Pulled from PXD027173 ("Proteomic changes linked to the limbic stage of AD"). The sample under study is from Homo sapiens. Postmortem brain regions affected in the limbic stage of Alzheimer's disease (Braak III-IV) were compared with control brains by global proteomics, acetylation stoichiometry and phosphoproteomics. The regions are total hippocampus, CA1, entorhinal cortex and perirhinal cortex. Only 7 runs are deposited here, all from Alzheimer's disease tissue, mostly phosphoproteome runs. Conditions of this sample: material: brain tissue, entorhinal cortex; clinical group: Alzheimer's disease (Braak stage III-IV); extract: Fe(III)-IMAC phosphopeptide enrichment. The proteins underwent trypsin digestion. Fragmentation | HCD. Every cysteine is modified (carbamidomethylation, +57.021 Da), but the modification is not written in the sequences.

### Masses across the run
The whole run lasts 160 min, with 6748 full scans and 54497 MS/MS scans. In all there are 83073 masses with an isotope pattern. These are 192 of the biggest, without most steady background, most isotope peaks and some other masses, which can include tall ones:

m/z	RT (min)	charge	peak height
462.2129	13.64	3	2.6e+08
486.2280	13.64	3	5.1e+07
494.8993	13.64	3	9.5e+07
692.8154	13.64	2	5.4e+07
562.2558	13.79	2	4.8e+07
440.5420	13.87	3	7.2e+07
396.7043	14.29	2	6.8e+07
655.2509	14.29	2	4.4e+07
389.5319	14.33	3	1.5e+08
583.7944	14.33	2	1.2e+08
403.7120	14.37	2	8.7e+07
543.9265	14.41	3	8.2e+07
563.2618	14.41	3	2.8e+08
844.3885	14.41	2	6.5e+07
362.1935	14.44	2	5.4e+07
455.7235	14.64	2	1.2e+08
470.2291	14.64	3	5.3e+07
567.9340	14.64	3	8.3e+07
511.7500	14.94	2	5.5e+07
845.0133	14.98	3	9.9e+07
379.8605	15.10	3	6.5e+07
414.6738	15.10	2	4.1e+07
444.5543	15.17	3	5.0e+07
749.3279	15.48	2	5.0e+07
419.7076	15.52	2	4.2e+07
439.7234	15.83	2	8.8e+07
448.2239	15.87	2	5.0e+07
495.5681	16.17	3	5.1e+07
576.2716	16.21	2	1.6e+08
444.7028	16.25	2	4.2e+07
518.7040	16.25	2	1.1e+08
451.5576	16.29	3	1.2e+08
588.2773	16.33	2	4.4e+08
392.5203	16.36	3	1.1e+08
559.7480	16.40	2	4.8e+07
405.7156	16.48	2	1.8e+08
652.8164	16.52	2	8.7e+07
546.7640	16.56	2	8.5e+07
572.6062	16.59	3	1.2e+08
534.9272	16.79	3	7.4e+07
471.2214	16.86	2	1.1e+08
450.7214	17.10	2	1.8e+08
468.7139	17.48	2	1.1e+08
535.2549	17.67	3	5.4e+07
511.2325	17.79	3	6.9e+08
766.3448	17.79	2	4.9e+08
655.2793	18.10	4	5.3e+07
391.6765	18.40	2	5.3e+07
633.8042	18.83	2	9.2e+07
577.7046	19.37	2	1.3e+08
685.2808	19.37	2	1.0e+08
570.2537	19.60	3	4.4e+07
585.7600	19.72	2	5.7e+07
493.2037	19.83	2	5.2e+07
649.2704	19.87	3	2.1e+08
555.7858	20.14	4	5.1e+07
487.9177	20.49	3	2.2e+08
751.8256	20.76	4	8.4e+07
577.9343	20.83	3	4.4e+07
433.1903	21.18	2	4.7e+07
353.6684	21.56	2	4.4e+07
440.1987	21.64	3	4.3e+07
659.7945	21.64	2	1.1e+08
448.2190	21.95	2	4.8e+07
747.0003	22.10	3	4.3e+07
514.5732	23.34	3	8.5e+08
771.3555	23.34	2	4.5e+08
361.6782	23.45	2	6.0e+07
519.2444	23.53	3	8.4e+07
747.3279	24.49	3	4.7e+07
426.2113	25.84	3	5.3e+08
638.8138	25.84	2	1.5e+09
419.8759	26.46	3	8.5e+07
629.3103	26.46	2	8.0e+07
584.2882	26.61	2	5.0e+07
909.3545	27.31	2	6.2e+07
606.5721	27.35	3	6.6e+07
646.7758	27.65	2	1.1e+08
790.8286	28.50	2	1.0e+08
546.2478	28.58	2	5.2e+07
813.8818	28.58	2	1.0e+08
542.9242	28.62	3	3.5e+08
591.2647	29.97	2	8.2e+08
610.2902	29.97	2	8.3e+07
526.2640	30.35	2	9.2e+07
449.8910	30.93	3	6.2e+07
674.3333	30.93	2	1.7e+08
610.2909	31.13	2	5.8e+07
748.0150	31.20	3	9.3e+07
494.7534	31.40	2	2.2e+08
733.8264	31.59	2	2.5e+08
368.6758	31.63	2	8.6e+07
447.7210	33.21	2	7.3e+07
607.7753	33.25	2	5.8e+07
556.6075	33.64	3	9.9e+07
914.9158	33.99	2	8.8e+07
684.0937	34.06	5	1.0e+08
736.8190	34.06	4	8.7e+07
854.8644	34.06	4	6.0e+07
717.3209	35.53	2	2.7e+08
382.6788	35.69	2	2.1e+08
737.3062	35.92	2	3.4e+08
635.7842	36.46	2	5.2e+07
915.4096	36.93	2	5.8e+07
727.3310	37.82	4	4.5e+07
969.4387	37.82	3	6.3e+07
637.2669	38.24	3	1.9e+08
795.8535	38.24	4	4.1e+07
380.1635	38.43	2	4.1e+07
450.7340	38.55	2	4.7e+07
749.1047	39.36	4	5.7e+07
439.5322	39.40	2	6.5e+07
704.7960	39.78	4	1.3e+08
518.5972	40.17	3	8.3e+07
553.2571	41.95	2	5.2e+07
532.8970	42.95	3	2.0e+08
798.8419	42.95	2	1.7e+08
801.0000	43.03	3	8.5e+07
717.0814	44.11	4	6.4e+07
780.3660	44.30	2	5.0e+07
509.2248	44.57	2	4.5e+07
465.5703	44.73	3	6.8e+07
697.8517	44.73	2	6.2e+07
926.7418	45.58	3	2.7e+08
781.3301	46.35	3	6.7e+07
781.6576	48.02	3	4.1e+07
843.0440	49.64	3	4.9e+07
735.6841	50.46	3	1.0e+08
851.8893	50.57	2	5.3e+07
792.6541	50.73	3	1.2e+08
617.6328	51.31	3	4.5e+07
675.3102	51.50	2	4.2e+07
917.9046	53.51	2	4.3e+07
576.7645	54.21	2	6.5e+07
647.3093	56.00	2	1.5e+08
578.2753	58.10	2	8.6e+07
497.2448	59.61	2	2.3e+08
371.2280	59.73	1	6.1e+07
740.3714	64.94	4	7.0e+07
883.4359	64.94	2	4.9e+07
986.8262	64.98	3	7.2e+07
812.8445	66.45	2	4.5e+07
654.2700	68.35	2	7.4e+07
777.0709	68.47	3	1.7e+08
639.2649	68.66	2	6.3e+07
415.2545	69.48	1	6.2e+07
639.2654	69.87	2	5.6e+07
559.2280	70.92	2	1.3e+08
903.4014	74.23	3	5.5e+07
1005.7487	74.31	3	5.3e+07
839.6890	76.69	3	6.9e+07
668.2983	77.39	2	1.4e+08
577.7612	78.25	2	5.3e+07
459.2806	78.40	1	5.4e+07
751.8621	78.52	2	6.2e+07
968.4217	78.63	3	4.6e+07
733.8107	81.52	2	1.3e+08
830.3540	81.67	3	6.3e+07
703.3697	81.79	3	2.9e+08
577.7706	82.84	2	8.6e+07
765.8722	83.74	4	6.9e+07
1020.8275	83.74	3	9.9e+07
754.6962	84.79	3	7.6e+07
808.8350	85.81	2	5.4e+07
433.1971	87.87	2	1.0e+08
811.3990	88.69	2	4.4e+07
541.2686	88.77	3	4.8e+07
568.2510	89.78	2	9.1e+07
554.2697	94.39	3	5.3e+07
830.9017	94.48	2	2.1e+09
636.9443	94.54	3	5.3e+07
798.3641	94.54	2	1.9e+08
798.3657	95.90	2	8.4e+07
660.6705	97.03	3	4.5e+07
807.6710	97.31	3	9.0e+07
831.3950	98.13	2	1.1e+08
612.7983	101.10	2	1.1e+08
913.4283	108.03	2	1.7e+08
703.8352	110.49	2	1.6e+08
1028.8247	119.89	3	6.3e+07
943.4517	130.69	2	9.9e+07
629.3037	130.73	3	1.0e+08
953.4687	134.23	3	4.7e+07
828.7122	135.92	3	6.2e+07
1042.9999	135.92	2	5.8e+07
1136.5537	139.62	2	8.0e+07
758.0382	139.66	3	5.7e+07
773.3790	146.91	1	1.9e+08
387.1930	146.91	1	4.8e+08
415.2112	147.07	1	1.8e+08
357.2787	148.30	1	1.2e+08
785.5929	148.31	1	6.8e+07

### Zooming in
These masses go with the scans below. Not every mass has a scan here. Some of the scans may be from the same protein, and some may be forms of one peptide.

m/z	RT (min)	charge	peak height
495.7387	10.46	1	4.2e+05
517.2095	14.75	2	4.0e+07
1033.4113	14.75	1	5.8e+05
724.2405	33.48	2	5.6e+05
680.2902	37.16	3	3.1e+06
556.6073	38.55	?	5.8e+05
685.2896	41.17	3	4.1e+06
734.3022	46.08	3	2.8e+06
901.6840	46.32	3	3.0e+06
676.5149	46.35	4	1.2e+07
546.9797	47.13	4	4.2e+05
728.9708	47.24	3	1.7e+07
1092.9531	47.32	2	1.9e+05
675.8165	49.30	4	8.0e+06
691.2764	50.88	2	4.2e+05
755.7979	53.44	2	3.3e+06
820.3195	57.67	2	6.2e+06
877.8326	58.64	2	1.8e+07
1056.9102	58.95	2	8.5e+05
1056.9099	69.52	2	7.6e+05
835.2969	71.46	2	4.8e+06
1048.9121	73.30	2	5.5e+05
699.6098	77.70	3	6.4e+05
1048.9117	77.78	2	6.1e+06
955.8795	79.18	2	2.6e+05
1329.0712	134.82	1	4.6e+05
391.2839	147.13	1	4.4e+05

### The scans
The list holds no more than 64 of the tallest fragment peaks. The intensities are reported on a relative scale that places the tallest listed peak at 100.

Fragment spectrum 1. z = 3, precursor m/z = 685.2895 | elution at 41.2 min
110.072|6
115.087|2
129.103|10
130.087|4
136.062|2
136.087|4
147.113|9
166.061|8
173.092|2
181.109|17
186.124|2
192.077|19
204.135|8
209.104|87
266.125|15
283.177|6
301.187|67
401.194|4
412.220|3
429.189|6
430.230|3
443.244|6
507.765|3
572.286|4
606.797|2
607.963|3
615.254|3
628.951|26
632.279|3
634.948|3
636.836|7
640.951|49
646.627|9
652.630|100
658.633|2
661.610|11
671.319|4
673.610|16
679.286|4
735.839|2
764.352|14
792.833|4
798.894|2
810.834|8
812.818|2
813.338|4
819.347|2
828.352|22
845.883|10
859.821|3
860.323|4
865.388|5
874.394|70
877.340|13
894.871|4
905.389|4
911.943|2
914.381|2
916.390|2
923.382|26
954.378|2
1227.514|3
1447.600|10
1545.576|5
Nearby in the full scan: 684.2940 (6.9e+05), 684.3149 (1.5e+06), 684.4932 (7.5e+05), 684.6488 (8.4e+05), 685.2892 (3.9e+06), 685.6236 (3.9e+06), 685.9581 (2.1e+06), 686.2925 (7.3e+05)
Best candidate: AHGYGEES[Phospho]EEERGLEPGK (prob. 99%)
Annotated peaks: immonium H 110.072, y1-18 129.103, y1-17 130.087, y1 147.113, a2 181.109, y2-18 186.124, y2 204.135, b2 209.104, b3 266.125, y3-18 283.177, y3 301.187, a4 401.194, y4-18 412.220, b4 429.189, y4 430.230, y8^2 443.244, y9^2 507.765, y10^2 572.286, y11-98^2 606.797, b6 615.254, precursor-98^3 652.630, y17^3 661.610, y12-98^2 671.319, precursor-18^3 679.286, y13-98^2 735.839, y14-98^2 764.352, b14^2 812.818, y14^2 813.338, b15-98^2 828.352, y15-98^2 845.883, y16-98^2 874.394, b15^2 877.340, y15^2 894.871, b17-98^2 905.389, y16-18^2 914.381, y16^2 923.382, b17^2 954.378

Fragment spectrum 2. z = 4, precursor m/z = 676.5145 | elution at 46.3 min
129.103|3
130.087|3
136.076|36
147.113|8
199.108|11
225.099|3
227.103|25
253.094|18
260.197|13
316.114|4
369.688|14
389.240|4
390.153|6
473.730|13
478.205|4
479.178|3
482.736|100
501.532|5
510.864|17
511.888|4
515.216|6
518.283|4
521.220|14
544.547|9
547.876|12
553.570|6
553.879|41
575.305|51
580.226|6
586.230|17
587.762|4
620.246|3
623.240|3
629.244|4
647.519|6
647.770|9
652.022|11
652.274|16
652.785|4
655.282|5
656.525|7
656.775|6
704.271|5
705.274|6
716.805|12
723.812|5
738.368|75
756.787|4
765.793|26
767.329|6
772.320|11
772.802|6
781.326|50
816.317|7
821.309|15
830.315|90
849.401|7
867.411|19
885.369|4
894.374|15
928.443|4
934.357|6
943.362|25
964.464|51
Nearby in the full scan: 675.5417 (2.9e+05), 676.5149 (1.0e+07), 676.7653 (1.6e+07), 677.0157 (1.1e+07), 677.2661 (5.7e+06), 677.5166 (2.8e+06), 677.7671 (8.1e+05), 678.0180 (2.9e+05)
Best candidate: DHHS[Phospho]THYRAS[Phospho]EEEPEYGEEIK (prob. 45%); alternatively DHHST[Phospho]HYRAS[Phospho]EEEPEYGEEIK (prob. 15%); alternatively DHHS[Phospho]T[Phospho]HYRASEEEPEYGEEIK (prob. 15%); alternatively DHHSTHY[Phospho]RAS[Phospho]EEEPEYGEEIK (prob. 10%)
The site of the modification is ambiguous.
Annotated peaks, assuming the first: y1-18 129.103, y1-17 130.087, immonium Y 136.076, y1 147.113, int EP-28 199.108, a2 225.099, int EP 227.103, b2 253.094, y2 260.197, int GEE 316.114, y6^2 369.688, y3 389.240, b3 390.153, y8-18^2 473.730, int EYGE 479.178, y8^2 482.736, y4 518.283, y5 575.305, precursor-98^4 652.022, precursor-98^4+i 652.274, int PEYGEE 705.274, y6 738.368, b12-98^2 756.787, b13-98^2 821.309, y7-18 849.401, y7 867.411, b15-98^2 934.357, y8 964.464

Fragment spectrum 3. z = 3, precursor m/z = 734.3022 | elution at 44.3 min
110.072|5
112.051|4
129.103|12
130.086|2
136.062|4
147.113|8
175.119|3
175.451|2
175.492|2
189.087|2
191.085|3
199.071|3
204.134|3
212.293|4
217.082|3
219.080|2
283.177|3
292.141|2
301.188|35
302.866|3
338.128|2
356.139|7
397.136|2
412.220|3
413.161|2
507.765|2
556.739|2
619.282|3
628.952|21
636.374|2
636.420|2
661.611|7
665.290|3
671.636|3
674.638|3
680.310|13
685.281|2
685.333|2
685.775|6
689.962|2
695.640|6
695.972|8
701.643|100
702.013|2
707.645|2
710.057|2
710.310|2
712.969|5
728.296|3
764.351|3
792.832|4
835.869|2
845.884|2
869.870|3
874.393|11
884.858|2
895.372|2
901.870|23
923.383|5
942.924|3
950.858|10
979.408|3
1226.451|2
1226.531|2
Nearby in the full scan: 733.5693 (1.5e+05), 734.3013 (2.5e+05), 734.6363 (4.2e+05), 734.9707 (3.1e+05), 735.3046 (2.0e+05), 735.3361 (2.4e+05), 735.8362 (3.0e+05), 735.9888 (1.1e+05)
Compared with scan 1, the neutral mass is about 147.04 Da heavier. Recurring here: scan 1's y1, y2, y3, y9^2, y16^2 and y17^3. Shifted by that mass, divided by the ion's charge: that scan's b2 to 356.139 (b3 here), b3 to 413.161 (b4 here), b15^2 to 950.858 (b16^2 here).
Best candidate: M[Oxidation]AHGYGEES[Phospho]EEERGLEPGK (prob. 90%)
Annotated peaks: immonium H 110.072, y1-18 129.103, y1-17 130.086, y1 147.113, a2 191.085, y2 204.134, b2 219.080, y3-18 283.177, b3-64 292.141, y3 301.188, b3-18 338.128, b3 356.139, y4-18 412.220, b4 413.161, y9^2 507.765, y17^3 661.611, precursor-98^3 701.643, precursor-64^3 712.969, precursor-18^3 728.296, y14-98^2 764.351, y15-98^2 845.884, y16-98^2 874.393, b16-98^2 901.870, y16^2 923.383, y17-98^2 942.924, b16^2 950.858

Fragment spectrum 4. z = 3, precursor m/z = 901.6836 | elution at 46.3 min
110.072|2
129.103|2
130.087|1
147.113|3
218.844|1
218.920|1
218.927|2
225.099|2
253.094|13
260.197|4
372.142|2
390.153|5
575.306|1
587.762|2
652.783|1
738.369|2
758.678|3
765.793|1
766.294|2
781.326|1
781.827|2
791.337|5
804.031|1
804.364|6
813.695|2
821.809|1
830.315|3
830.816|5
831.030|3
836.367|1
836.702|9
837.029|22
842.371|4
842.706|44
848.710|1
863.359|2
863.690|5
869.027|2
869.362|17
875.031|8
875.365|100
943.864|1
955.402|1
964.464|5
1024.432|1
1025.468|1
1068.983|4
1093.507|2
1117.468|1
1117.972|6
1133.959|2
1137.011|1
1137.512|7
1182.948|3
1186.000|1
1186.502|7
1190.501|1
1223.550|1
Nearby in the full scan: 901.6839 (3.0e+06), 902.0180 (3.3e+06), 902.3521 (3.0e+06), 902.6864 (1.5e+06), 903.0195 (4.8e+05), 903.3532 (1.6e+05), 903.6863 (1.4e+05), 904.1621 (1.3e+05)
Best candidate: DHHS[Phospho]THYRAS[Phospho]EEEPEYGEEIK (prob. 35%); alternatively DHHST[Phospho]HYRAS[Phospho]EEEPEYGEEIK (prob. 15%); alternatively DHHS[Phospho]T[Phospho]HYRASEEEPEYGEEIK (prob. 10%); alternatively DHHSTHY[Phospho]RAS[Phospho]EEEPEYGEEIK (prob. 10%)
The site of the modification is ambiguous.
Annotated peaks, assuming the first: immonium H 110.072, y1-18 129.103, y1-17 130.087, y1 147.113, a2 225.099, b2 253.094, y2 260.197, b3-18 372.142, b3 390.153, y5 575.306, y6 738.369, precursor-98^3 869.027, y8 964.464, y9 1093.507

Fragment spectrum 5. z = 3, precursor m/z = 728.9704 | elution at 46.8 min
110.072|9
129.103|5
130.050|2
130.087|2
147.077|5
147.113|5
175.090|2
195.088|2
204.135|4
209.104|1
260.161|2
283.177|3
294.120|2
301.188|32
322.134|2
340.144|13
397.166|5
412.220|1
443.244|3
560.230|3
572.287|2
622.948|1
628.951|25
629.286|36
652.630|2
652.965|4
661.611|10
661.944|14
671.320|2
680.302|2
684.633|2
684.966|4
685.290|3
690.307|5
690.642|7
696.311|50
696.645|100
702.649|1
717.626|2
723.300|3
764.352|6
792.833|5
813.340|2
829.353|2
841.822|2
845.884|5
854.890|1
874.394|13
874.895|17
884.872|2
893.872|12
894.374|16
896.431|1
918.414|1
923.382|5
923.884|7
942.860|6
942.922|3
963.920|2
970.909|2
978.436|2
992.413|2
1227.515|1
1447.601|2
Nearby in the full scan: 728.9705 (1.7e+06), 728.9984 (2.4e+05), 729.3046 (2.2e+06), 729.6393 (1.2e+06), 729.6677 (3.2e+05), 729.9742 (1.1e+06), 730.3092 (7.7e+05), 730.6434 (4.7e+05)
Relative to scan 3, the neutral mass is about 16.00 Da lighter. Shared peaks include scan 3's y1, y2, y3, y16^2 and y17^3. Shifted by that mass, divided by the ion's charge: that scan's b3 to 340.144, b4 to 397.166, b16^2 to 942.860.
Best candidate: MAHGYGEES[Phospho]EEERGLEPGK (prob. 99%)
Annotated peaks: immonium H 110.072, y1-18 129.103, y1-17 130.087, y1 147.113, a2 175.090, y2 204.135, y3-18 283.177, y3 301.188, b3-18 322.134, b3 340.144, b4 397.166, y4-18 412.220, y8^2 443.244, b5 560.230, y10^2 572.287, y17^3 661.611, y17^3+i 661.944, y12-98^2 671.320, y18^3 685.290, precursor-98^3 696.311, precursor-98^3+i 696.645, precursor-17^3 723.300, y14-98^2 764.352, y14^2 813.340, b15-98^2 829.353, y15-98^2 845.884, y16-98^2 874.394, y16-98^2+i 874.895, b16-98^2 893.872, b16-98^2+i 894.374, y16^2 923.382, y16^2+i 923.884, b16^2 942.860, y17-98^2 942.922, b18-98^2 970.909, y18-98^2 978.436

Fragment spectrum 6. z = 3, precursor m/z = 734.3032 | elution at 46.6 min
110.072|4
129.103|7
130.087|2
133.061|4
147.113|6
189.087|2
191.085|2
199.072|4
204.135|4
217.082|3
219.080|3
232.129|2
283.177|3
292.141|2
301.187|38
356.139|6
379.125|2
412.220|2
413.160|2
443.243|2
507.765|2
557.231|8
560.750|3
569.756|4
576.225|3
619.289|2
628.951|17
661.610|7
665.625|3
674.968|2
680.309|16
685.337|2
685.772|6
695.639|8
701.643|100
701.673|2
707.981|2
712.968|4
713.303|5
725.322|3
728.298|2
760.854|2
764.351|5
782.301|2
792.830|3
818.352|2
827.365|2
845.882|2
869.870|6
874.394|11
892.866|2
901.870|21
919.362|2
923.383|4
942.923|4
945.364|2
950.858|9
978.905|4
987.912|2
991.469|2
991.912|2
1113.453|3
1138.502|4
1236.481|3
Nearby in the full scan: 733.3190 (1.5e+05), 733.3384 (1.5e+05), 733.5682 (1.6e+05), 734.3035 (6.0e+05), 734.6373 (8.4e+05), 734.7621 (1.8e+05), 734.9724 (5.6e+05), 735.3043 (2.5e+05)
The same precursor as scan 3, but 2 min later. Shared peaks include scan 3's b4, b16^2, y1, y2, y3, y9^2, y16^2 and y17^3.
Best candidate: M[Oxidation]AHGYGEES[Phospho]EEERGLEPGK (prob. 99%)
Annotated peaks: immonium H 110.072, y1-18 129.103, y1-17 130.087, y1 147.113, a2 191.085, y2 204.135, b2 219.080, y3-18 283.177, b3-64 292.141, y3 301.187, b3 356.139, y4-18 412.220, b4 413.160, y8^2 443.243, y9^2 507.765, b5 576.225, y17^3 661.610, precursor-98^3 701.643, precursor-64^3 712.968, precursor-64^3+i 713.303, precursor-18^3 728.298, y14-98^2 764.351, y15-98^2 845.882, y16-98^2 874.394, b16-98^2 901.870, y16^2 923.383, y17-98^2 942.923, b16^2 950.858, b18-98^2 978.905, y17^2 991.912

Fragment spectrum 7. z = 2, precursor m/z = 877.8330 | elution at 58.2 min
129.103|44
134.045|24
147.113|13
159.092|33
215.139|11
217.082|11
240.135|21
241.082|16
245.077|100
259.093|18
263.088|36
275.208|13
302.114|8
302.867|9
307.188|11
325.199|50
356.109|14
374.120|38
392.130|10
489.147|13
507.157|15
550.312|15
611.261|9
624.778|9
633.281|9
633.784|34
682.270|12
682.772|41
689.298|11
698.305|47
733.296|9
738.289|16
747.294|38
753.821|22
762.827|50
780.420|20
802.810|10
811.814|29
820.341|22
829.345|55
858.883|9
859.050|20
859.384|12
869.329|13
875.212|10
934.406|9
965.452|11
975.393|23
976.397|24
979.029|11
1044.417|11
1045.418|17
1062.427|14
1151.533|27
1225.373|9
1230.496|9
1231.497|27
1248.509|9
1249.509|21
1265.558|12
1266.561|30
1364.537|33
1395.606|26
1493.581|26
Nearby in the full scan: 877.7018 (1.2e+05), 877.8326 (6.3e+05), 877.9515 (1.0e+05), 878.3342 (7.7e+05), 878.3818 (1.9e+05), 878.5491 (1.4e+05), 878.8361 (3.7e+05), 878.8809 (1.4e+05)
Best candidate: APRPQS[Phospho]EESWDEED (prob. 99%)
Annotated peaks: y1 134.045, immonium W 159.092, y2-18 245.077, y2 263.088, b3-18 307.188, b3 325.199, y3-18 374.120, y3 392.130, y4-18 489.147, y4 507.157, b5 550.312, b11-98^2 633.281, b11^2 682.270, b8 975.393, b8+i 976.397, b9-18 1044.417, b9 1062.427, b10-18 1230.496, b10 1248.509, b11-98 1265.558

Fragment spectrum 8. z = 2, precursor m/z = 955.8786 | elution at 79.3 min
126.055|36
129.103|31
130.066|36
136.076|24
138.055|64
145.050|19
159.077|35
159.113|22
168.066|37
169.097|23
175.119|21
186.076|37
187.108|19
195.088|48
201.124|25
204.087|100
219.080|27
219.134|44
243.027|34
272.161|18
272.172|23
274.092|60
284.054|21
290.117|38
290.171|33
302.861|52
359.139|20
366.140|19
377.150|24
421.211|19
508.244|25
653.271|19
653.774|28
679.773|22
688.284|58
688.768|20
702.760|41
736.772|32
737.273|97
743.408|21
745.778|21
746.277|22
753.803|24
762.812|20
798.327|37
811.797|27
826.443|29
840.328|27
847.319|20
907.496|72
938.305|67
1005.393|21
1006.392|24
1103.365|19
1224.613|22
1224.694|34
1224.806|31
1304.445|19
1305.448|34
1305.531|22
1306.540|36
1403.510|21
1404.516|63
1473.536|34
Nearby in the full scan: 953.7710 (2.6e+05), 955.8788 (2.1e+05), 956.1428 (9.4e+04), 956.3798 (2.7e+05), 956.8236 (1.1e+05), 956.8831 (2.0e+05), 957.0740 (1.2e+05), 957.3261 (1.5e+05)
Best candidate: GHPQEES[Phospho]EESNVSMASL (prob. 90%)
Annotated peaks: b2 195.088, y2-18 201.124, y2 219.134, y3-18 272.161, int SMA 290.117, y3 290.171, int SMAS 377.150, y4 421.211, y5 508.244, b12-98^2 653.271, b12-98^2+i 653.774, b13-18^2 736.772, b13^2 745.778, b13^2+i 746.277, b9-98 1005.393, b9-98+i 1006.392, b9 1103.365, b11 1304.445, b12-98 1305.531, b12 1403.510

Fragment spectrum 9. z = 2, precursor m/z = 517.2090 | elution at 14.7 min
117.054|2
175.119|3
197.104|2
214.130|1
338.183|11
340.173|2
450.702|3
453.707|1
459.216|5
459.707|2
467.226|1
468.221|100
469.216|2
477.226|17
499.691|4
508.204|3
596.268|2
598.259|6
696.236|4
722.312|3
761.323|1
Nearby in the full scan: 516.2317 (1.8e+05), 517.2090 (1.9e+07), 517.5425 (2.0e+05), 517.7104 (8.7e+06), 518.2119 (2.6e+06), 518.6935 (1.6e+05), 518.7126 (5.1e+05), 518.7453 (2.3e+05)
Best candidate: GRGS[Phospho]EEYR (prob. 99%)
Annotated peaks: y1 175.119, b2-17 197.104, b2 214.130, y2 338.183, b4-98 340.173, y3 467.226, precursor-98^2 468.221, b5-98 469.216, precursor-18^2 508.204, y4 596.268, b6-98 598.259, b6 696.236, y6-98 722.312, b7-98 761.323

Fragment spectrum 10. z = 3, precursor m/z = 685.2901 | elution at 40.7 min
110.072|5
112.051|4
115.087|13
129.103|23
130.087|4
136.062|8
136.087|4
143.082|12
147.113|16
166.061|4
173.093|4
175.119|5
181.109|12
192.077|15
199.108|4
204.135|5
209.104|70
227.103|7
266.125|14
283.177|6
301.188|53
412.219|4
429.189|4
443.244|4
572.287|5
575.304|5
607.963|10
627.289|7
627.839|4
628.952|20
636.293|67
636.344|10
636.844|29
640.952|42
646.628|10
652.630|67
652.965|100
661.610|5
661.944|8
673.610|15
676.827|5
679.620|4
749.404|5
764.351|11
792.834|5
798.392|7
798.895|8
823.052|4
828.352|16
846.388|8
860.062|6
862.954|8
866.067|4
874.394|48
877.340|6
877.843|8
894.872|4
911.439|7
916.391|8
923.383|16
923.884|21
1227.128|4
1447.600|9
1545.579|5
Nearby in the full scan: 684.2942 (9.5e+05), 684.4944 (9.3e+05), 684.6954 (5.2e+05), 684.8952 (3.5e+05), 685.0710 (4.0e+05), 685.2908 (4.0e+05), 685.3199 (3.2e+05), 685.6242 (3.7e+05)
Same precursor as scan 1. The peaks in common include scan 1's y1, y2, y3, y8^2, y10^2, y15^2, y16^2 and y17^3.
Best candidate: AHGYGEES[Phospho]EEERGLEPGK (prob. 90%)
Annotated peaks: immonium H 110.072, y1-18 129.103, y1-17 130.087, y1 147.113, a2 181.109, y2 204.135, b2 209.104, b3 266.125, y3-18 283.177, y3 301.188, y4-18 412.219, b4 429.189, y8^2 443.244, y10^2 572.287, precursor-98^3 652.630, precursor-98^3+i 652.965, y17^3 661.610, y17^3+i 661.944, precursor-17^3 679.620, y14-98^2 764.351, b15-98^2 828.352, y16-98^2 874.394, b15^2 877.340, b15^2+i 877.843, y15^2 894.872, y16^2 923.383, y16^2+i 923.884

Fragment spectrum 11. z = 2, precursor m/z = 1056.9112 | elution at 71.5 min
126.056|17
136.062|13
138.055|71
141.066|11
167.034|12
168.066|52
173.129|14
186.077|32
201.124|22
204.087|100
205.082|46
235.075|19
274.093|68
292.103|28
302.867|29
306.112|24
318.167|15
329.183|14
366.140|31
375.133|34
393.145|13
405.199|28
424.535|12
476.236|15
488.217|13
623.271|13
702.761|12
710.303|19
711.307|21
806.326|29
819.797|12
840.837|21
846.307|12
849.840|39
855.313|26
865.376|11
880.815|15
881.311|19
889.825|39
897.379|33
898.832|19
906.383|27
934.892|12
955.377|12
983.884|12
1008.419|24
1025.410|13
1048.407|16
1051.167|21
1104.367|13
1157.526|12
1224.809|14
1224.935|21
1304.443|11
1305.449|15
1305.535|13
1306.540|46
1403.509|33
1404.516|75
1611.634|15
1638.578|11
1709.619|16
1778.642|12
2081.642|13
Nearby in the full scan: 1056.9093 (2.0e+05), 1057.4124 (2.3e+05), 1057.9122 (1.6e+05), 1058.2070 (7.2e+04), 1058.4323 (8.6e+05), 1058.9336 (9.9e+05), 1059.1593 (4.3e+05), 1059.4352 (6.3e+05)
Relative to scan 8, this peptide measures about 202.07 Da heavier. Shared peaks include scan 8's b11 and b12. Moved by the same mass: scan 8's y4 to 623.271 (y6 here), y5 to 710.303 (y7 here).
Best candidate: GHPQEES[Phospho]EESNVSM[Oxidation]ASLGE (prob. 70%); alternatively GHPQEESEES[Phospho]NVSM[Oxidation]ASLGE (prob. 20%)
The site of the modification is ambiguous.
Annotated peaks, assuming the first: y2 205.082, y3 318.167, y4 405.199, y5 476.236, y6 623.271, y7 710.303, b15-17^2 846.307, y9-17 906.383, b11 1304.443, b11+i 1305.449, b12-98 1305.535, b12 1403.509

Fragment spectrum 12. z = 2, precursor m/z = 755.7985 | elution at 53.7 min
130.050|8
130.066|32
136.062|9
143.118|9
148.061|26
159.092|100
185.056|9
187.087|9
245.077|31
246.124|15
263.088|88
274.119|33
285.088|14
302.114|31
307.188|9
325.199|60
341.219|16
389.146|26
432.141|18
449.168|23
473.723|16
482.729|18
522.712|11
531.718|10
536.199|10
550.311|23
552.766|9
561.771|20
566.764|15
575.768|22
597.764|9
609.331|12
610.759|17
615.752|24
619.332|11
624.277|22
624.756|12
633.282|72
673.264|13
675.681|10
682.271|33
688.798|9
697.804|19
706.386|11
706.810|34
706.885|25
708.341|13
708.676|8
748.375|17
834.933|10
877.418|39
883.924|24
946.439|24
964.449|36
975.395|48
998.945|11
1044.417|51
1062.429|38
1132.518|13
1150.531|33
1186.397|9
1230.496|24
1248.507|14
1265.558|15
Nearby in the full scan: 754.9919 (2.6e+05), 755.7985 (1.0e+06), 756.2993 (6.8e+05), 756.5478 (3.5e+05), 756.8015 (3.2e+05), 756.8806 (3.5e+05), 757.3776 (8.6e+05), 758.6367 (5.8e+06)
Relative to scan 7, this peptide measures about 244.07 Da lighter. Shared peaks include scan 7's b3, b5, b8, b9, b10 and b11^2. Moved by the same mass: scan 7's y3 to 148.061 (y1 here), y4 to 263.088 (y2 here).
Best candidate: APRPQS[Phospho]EESWDE (prob. 99%)
Annotated peaks: y1-18 130.050, y1 148.061, immonium W 159.092, y2-18 245.077, int SW-28 246.124, y2 263.088, int SW 274.119, int WD 302.114, b3-18 307.188, b3 325.199, int SWD 389.146, y3 449.168, b9-98^2 482.729, b9-18^2 522.712, b9^2 531.718, y4 536.199, b5 550.311, b10-98^2 575.768, b10-18^2 615.752, b6-98 619.332, b10^2 624.756, b11-98^2 633.282, b11-18^2 673.264, b11^2 682.271, precursor-98^2 706.810, b7-98 748.375, b8-98 877.418, b9-98 964.449, b8 975.395, b9-18 1044.417, b9 1062.429, b10-98 1150.531, y9 1186.397, b10-18 1230.496, b10 1248.507, b11-98 1265.558

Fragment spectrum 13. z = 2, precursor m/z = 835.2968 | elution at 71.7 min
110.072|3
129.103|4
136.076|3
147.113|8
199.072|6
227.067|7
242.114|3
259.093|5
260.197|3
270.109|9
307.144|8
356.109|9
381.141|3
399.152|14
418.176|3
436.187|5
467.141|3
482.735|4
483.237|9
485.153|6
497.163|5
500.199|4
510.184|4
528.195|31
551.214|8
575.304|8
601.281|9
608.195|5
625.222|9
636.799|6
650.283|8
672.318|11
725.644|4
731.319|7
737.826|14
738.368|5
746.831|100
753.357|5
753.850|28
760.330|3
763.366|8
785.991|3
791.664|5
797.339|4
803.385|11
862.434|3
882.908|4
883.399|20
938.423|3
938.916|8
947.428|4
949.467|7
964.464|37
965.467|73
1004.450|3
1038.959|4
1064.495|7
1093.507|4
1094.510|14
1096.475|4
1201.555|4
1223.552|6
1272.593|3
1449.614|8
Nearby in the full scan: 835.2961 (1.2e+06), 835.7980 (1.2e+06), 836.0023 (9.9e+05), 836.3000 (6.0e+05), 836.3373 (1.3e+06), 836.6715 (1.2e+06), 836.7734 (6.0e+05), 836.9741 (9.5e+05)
Best candidate: AS[Phospho]EEEPEY[Phospho]GEEIK (prob. 90%)
Annotated peaks: y1-18 129.103, immonium Y 136.076, y1 147.113, y2 260.197, b3-98 270.109, b4-98 399.152, b5-98 528.195, y5 575.304

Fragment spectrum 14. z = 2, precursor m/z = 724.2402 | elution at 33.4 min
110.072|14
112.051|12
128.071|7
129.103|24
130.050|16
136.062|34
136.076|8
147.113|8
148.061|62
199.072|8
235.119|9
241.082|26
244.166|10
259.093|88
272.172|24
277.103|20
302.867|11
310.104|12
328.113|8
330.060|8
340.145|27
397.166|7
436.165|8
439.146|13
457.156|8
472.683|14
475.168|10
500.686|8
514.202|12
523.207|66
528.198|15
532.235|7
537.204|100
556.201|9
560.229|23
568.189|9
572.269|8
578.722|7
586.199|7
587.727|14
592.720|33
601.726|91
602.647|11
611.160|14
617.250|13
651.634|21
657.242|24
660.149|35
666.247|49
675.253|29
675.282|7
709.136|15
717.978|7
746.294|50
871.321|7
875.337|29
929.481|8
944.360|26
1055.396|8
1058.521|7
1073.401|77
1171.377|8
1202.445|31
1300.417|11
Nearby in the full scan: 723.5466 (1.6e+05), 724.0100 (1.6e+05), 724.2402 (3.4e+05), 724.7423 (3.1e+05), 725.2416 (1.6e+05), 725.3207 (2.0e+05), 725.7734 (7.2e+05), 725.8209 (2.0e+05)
Relative to scan 5, this peptide measures about 737.42 Da lighter. Shared peaks include that scan's b3, b4 and b5.
Best candidate: MAHGYGEES[Phospho]EEE (prob. 99%)
Annotated peaks: immonium H 110.072, y1-18 130.050, immonium Y 136.076, y1 148.061, y2-18 259.093, y2 277.103, b3 340.145, b4 397.166, b9-98^2 472.683, y4-98 475.168, a5 532.235, b10-98^2 537.204, b5 560.229, b11-98^2 601.726, b6 617.250, precursor-98^2 675.253, b7 746.294, b8 875.337, b9-98 944.360, b10-98 1073.401, b10 1171.377, b11-98 1202.445, b11 1300.417

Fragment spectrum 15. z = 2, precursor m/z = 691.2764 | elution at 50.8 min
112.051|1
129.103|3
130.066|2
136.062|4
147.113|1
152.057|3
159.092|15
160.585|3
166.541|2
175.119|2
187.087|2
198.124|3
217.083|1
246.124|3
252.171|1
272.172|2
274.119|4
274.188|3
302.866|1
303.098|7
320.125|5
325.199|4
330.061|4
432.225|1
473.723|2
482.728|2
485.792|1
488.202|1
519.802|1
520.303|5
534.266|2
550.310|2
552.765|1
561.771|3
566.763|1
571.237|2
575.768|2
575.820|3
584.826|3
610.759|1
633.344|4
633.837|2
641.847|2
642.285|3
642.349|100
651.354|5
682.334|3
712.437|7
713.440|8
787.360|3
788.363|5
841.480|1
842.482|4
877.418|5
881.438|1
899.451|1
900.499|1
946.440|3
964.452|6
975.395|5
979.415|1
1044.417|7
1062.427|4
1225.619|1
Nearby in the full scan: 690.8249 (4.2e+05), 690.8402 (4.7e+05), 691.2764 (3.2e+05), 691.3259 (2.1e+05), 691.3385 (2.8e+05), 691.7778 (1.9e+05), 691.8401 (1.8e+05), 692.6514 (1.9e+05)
Compared with scan 12, this peptide measures about 129.04 Da lighter. Recurring here: scan 12's b3, b5, b8 and b9. Shifted by that mass: scan 12's y3 to 320.125 (y2 here).
Best candidate: APRPQS[Phospho]EESWD (prob. 99%)
Annotated peaks: immonium W 159.092, y2 320.125, b3 325.199, b9-98^2 482.728, b8^2 488.202, b5 550.310, b10-98^2 575.768, precursor-98^2 642.285, b8-98 877.418, b9-98 964.452, b8 975.395, b9-18 1044.417, b9 1062.427

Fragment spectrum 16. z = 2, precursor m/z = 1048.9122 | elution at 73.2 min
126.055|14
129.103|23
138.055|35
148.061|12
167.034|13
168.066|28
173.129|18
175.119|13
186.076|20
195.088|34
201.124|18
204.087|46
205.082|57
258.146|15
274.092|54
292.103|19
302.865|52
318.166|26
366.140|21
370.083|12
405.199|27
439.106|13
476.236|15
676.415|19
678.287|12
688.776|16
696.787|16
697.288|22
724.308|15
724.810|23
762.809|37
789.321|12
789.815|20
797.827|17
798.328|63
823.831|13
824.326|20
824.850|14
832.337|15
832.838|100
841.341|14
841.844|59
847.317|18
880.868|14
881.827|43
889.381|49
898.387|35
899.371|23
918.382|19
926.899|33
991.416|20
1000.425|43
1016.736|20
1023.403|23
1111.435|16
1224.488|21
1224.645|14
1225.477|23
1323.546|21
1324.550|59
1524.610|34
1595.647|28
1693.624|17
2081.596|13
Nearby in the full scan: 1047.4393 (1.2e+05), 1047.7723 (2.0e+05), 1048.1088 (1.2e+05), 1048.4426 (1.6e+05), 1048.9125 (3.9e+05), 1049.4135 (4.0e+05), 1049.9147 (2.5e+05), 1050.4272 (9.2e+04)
Against scan 8, this peptide measures about 186.07 Da heavier. Recurring here: that scan's b2. Moved by the same mass: that scan's y2 to 405.199 (y4 here), y3 to 476.236 (y5 here).
Best candidate: GHPQEESEESNVS[Phospho]MASLGE (prob. 98%)
Annotated peaks: y1 148.061, b2 195.088, y2 205.082, int SLG 258.146, y3 318.166, int S[Phospho]MA 370.083, y4 405.199, y5 476.236, b6 678.287, b13-98^2 696.787, b13-98^2+i 697.288, b15-98^2 797.827, b16-98^2 841.341, b9 1023.403, b11 1224.488, b12 1323.546

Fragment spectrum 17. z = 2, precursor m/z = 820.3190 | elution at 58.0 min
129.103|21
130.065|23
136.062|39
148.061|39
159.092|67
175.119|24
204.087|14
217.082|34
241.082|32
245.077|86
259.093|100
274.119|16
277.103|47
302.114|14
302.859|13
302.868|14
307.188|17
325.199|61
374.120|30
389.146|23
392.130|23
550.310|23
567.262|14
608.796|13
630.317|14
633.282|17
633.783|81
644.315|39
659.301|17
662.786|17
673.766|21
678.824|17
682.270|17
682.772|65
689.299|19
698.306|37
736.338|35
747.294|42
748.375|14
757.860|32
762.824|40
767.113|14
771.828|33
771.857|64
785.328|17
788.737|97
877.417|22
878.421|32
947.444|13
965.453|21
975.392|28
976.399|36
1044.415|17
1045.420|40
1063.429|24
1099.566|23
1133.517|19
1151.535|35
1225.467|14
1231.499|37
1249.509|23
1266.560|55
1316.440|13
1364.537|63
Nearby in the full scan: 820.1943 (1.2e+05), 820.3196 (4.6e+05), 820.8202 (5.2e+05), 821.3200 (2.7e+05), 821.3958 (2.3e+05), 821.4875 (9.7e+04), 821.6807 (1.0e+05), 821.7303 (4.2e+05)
Compared with scan 7, the neutral mass is about 115.03 Da lighter. The peaks in common include that scan's b3, b5, b8 and b11^2. Moved by the same mass: that scan's y2 to 148.061 (y1 here), y3 to 277.103 (y2 here), y4 to 392.130 (y3 here).
Best candidate: APRPQS[Phospho]EESWDEE (prob. 99%)
Annotated peaks: y1 148.061, immonium W 159.092, y2-18 259.093, y2 277.103, b3-18 307.188, b3 325.199, y3-18 374.120, int SWD 389.146, y3 392.130, b5 550.310, b11-98^2 633.282, b11^2 682.270, b7-98 748.375, b8-98 877.417, b8 975.392, b9-18 1044.415

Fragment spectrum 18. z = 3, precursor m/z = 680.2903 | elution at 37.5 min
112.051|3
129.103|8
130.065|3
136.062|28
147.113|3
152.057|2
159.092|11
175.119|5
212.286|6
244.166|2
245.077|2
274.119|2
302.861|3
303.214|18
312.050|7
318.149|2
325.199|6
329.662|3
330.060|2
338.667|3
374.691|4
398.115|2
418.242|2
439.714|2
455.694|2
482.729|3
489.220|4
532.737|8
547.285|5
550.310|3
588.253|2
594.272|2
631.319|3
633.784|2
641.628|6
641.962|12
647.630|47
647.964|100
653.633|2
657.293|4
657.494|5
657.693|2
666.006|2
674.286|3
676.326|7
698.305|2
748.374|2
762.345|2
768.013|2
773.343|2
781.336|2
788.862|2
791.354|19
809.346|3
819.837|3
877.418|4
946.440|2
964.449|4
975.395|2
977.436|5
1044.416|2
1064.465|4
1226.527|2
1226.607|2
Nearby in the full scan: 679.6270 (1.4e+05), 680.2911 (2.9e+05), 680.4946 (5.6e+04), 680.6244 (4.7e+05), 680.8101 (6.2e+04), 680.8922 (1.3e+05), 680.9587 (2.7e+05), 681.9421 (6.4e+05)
Compared with scan 7, the neutral mass is about 284.20 Da heavier. Shared peaks include that scan's b3, b5 and b8. Shifted by that mass: scan 7's y1 to 418.242 (y3 here), y2 to 547.285 (y4 here), y3 to 676.326 (y5 here), y4 to 791.354 (y6 here).
Best candidate: APRPQS[Phospho]EESWDEEDKR (prob. 99%)
Annotated peaks: immonium W 159.092, y1 175.119, int DE 245.077, int SW 274.119, y2 303.214, b3 325.199, y5-18^2 329.662, y5^2 338.667, b7-98^2 374.691, y3 418.242, b9-98^2 482.729, y7^2 489.220, y8^2 532.737, y4 547.285, b5 550.310, y9-18^2 588.253, precursor-98^3 647.630, precursor-98^3+i 647.964, precursor-18^3 674.286, y5 676.326, b7-98 748.374, y6-18 773.343, y6 791.354, b14-98^2 819.837, b8-98 877.418, b9-98 964.449, b8 975.395, y7 977.436, b9-18 1044.416, y8 1064.465

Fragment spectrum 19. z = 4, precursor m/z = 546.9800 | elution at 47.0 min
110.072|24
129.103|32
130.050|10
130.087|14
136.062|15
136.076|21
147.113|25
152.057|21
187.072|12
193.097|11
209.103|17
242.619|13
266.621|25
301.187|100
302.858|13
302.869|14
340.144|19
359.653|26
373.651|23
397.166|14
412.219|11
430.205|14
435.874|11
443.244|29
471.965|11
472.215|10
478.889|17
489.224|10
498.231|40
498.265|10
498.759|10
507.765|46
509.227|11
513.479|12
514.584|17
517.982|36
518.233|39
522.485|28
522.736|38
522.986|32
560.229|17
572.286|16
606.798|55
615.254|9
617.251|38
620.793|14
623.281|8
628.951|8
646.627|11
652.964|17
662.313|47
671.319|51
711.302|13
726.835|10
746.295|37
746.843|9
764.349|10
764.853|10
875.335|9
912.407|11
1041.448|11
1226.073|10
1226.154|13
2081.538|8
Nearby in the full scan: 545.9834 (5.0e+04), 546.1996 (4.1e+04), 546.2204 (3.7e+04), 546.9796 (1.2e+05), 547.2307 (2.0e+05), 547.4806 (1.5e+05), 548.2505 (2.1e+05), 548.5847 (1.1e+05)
Same neutral mass as scan 5, in a different charge state and at about the same time. Shared peaks include scan 5's b3, b4, b5, y1, y3, y8^2 and y10^2.
Best candidate: MAHGYGEES[Phospho]EEERGLEPGK (prob. 99%)
Annotated peaks: immonium H 110.072, y1-18 129.103, y1-17 130.087, immonium Y 136.076, y1 147.113, int GE 187.072, int AH 209.103, y3 301.187, b3 340.144, b7^2 373.651, b4 397.166, y4-18 412.219, y8^2 443.244, int EERG 472.215, y9-18^2 498.759, y9^2 507.765, precursor-98^4 522.485, precursor-98^4+i 522.736, precursor-98^4+2i 522.986, b5 560.229, y10^2 572.286, y11-98^2 606.798, b6 617.251, y12-98^2 671.319, y12-18^2 711.302, b7 746.295, y14-98^2 764.349, y14-98^2+i 764.853, b8 875.335

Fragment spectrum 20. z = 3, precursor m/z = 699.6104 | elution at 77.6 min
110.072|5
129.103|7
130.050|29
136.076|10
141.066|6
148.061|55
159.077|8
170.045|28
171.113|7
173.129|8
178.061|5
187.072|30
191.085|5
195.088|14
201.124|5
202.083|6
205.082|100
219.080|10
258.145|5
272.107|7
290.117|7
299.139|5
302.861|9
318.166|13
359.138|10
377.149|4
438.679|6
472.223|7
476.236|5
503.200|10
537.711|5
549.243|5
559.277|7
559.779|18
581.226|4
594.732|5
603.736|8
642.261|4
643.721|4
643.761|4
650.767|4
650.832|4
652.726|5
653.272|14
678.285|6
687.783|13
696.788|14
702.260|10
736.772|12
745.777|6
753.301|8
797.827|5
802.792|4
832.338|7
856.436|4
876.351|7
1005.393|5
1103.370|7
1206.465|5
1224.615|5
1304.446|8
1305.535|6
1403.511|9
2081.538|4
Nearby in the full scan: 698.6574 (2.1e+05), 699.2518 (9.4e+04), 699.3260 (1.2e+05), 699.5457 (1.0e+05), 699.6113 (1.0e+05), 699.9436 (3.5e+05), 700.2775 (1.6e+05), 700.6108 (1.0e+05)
The same neutral mass as scan 16, at another charge, but 4 min later. A modification may sit on another residue here, which would move the fragments between the two sites. Recurring here: that scan's b2, b6, y1, y2, y3 and y5.
Best candidate: GHPQEES[Phospho]EESNVSMASLGE (prob. 99%)
Annotated peaks: immonium H 110.072, y1-18 130.050, int AS-18 141.066, y1 148.061, int AS 159.077, int LG 171.113, int SL-28 173.129, y2-18 187.072, int SM-28 191.085, b2 195.088, int SL 201.124, int SN 202.083, y2 205.082, int SM 219.080, int SLG 258.145, int SMA-18 272.107, int SMA 290.117, y3 318.166, int SMAS 377.149, b8-98^2 438.679, y5 476.236, b9-98^2 503.200, b5 549.243, b11-98^2 603.736, b11-18^2 643.721, b11^2 652.726, b12-98^2 653.272, b6 678.285, b13-98^2 696.788, b12^2 702.260, b13-18^2 736.772, b13^2 745.777, b15-98^2 797.827, b8-98 876.351, b9-98 1005.393, b9 1103.370, b11-98 1206.465, b11 1304.446, b12-98 1305.535, b12 1403.511

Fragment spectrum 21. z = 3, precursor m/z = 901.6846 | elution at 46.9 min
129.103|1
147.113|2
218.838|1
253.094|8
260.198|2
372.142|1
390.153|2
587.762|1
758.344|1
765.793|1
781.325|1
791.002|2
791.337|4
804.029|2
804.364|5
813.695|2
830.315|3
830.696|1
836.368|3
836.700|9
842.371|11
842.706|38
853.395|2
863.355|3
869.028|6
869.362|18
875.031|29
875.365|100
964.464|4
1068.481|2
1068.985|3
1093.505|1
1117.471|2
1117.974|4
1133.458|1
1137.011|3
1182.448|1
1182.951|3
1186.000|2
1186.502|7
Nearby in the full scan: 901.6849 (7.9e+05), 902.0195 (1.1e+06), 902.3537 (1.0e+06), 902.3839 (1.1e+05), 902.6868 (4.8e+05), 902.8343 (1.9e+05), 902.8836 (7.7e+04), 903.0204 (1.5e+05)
Best candidate: DHHS[Phospho]THYRASEEEPEY[Phospho]GEEIK (prob. 35%); alternatively DHHSTHYRAS[Phospho]EEEPEY[Phospho]GEEIK (prob. 30%); alternatively DHHST[Phospho]HYRASEEEPEY[Phospho]GEEIK (prob. 15%)
The site of the modification is ambiguous.
Annotated peaks, assuming the first: y1-18 129.103, y1 147.113, b2 253.094, y2 260.198, b3-18 372.142, b3 390.153, b10-98^2 587.762, b12^2 765.793, b13-98^2 781.325, b13^2 830.315, precursor-98^3 869.028, precursor-98^3+i 869.362

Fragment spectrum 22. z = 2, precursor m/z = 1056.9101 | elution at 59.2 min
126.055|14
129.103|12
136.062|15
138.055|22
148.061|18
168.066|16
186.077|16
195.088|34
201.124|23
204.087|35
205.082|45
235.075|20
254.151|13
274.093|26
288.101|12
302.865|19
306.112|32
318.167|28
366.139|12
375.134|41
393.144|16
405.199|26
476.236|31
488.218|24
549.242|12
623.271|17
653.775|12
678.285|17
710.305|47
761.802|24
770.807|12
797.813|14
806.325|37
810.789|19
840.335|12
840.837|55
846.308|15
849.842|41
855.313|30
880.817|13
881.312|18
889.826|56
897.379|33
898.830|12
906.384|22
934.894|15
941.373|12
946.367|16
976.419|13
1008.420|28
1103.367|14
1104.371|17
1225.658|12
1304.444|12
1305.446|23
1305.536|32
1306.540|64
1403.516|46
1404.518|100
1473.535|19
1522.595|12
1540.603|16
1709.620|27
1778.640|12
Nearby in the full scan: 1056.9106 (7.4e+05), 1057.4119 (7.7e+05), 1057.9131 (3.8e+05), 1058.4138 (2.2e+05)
Compared with scan 16, the neutral mass is about 16.00 Da heavier. Recurring here: that scan's b2, b6, y1, y2, y3, y4 and y5.
Best candidate: GHPQEES[Phospho]EESNVSM[Oxidation]ASLGE (prob. 98%)
Annotated peaks: y1 148.061, b2 195.088, y2 205.082, int SM[Oxidation]A-18 288.101, int SM[Oxidation]A 306.112, y3 318.167, int SM[Oxidation]AS 393.144, y4 405.199, y5 476.236, b5 549.242, y6 623.271, b6 678.285, y7 710.305, b14-17^2 810.789, b15-17^2 846.308, y9-17 906.384, b17-17^2 946.367, b9 1103.367, b9+i 1104.371, b11 1304.444, b12-98 1305.536, b12 1403.516, b16-17 1778.640

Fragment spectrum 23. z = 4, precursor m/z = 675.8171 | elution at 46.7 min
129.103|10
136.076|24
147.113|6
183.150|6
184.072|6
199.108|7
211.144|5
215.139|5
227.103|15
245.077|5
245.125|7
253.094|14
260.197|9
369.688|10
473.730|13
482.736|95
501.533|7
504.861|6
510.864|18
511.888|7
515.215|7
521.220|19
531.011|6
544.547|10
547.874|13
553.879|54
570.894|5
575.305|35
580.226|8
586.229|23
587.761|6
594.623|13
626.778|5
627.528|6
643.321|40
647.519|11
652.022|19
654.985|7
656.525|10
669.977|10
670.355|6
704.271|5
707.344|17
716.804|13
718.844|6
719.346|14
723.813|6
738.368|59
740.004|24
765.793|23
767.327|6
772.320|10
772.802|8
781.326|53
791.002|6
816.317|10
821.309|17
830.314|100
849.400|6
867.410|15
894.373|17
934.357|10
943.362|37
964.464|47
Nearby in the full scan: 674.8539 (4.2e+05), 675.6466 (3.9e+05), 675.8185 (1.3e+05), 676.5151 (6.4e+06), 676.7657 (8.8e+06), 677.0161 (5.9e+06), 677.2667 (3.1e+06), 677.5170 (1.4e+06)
Best candidate: RDHHSTHYRASEEEPEYGEEIK picked at isotope +1 (prob. 90%)
Annotated peaks: y1-18 129.103, immonium Y 136.076, y1 147.113, y2 260.197, y6^2 369.688, y8-18^2 473.730, y8^2 482.736, y5 575.305, y6 738.368, y7-18 849.400, y7 867.410, y8 964.464

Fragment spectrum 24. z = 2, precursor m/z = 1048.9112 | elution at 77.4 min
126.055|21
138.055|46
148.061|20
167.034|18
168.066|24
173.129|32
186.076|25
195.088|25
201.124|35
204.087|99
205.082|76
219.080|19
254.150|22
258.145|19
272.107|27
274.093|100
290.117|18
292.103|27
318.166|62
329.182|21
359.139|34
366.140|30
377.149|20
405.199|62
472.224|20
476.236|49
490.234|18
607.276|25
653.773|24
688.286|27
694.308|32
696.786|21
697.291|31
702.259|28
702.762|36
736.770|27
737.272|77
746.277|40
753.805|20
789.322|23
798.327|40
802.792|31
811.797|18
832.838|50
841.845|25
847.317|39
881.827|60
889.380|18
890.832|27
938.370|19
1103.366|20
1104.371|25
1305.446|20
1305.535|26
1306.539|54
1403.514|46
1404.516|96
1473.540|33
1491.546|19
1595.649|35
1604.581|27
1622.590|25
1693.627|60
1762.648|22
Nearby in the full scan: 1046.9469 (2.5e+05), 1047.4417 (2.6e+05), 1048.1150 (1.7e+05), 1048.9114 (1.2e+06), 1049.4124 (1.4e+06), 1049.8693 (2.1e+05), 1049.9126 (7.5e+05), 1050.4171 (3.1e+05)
The same neutral mass as scan 20, at another charge and at about the same time. The peaks in common include scan 20's b2, b9, b12, b12^2, y1, y2, y3 and y5.
Best candidate: GHPQEES[Phospho]EESNVSMASLGE (prob. 95%)
Annotated peaks: y1 148.061, b2 195.088, y2 205.082, int SLG 258.145, int SMA-18 272.107, int SMA 290.117, y3 318.166, int ASLG 329.182, int SMAS 377.149, y4 405.199, y5 476.236, y6 607.276, y7 694.308, b13-98^2 696.786, b13-98^2+i 697.291, b12^2 702.259, b12^2+i 702.762, b13-18^2 736.770, b9 1103.366, b9+i 1104.371, b12-98 1305.535, b12 1403.514

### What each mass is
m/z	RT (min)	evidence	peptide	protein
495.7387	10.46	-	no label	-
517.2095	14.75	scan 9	GRGS[Phospho]EEYR	CHGB
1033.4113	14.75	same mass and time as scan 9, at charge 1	GRGS[Phospho]EEYR	CHGB
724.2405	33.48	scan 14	MAHGYGEES[Phospho]EEE	CHGB
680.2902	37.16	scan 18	APRPQS[Phospho]EESWDEEDKR	CHGB
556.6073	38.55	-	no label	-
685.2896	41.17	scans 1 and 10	AHGYGEES[Phospho]EEERGLEPGK	CHGB
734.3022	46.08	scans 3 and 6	M[Oxidation]AHGYGEES[Phospho]EEERGLEPGK	CHGB
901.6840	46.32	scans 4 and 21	DHHS[Phospho]THYRASEEEPEY[Phospho]GEEIK (only a guess)	CHGB, if the peptide is right
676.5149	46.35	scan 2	DHHS[Phospho]THYRAS[Phospho]EEEPEYGEEIK (site uncertain)	CHGB
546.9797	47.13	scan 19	MAHGYGEES[Phospho]EEERGLEPGK	CHGB
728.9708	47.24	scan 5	MAHGYGEES[Phospho]EEERGLEPGK	CHGB
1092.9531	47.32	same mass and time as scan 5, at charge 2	MAHGYGEES[Phospho]EEERGLEPGK	CHGB
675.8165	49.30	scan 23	RDHHSTHYRASEEEPEYGEEIK picked at isotope +1	CHGB
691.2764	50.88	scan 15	APRPQS[Phospho]EESWD	CHGB
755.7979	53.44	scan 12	APRPQS[Phospho]EESWDE	CHGB
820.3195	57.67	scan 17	APRPQS[Phospho]EESWDEE	CHGB
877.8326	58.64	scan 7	APRPQS[Phospho]EESWDEED	CHGB
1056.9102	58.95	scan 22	GHPQEES[Phospho]EESNVSM[Oxidation]ASLGE	CHGB
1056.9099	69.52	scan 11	GHPQEES[Phospho]EESNVSM[Oxidation]ASLGE (site uncertain)	CHGB
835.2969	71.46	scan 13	AS[Phospho]EEEPEY[Phospho]GEEIK	CHGB
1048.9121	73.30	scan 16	GHPQEESEESNVS[Phospho]MASLGE	CHGB
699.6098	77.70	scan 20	GHPQEES[Phospho]EESNVSMASLGE	CHGB
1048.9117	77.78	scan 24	GHPQEES[Phospho]EESNVSMASLGE	CHGB
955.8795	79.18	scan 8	GHPQEES[Phospho]EESNVSMASL	CHGB
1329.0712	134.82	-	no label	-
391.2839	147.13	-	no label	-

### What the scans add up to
- Scans 1, 2, 3, 5, 6, 7, 8, 9, 10, 11, 12, 13, 14, 15, 16, 17, 18, 19, 20, 22, 23 and 24: 14 peptides of Secretogranin-1 (CHGB, P05060). These scans cover residues 305-323, 325-346, 364-387 and 397-415 of its 677 residues. Scans 4 and 21 may belong here too.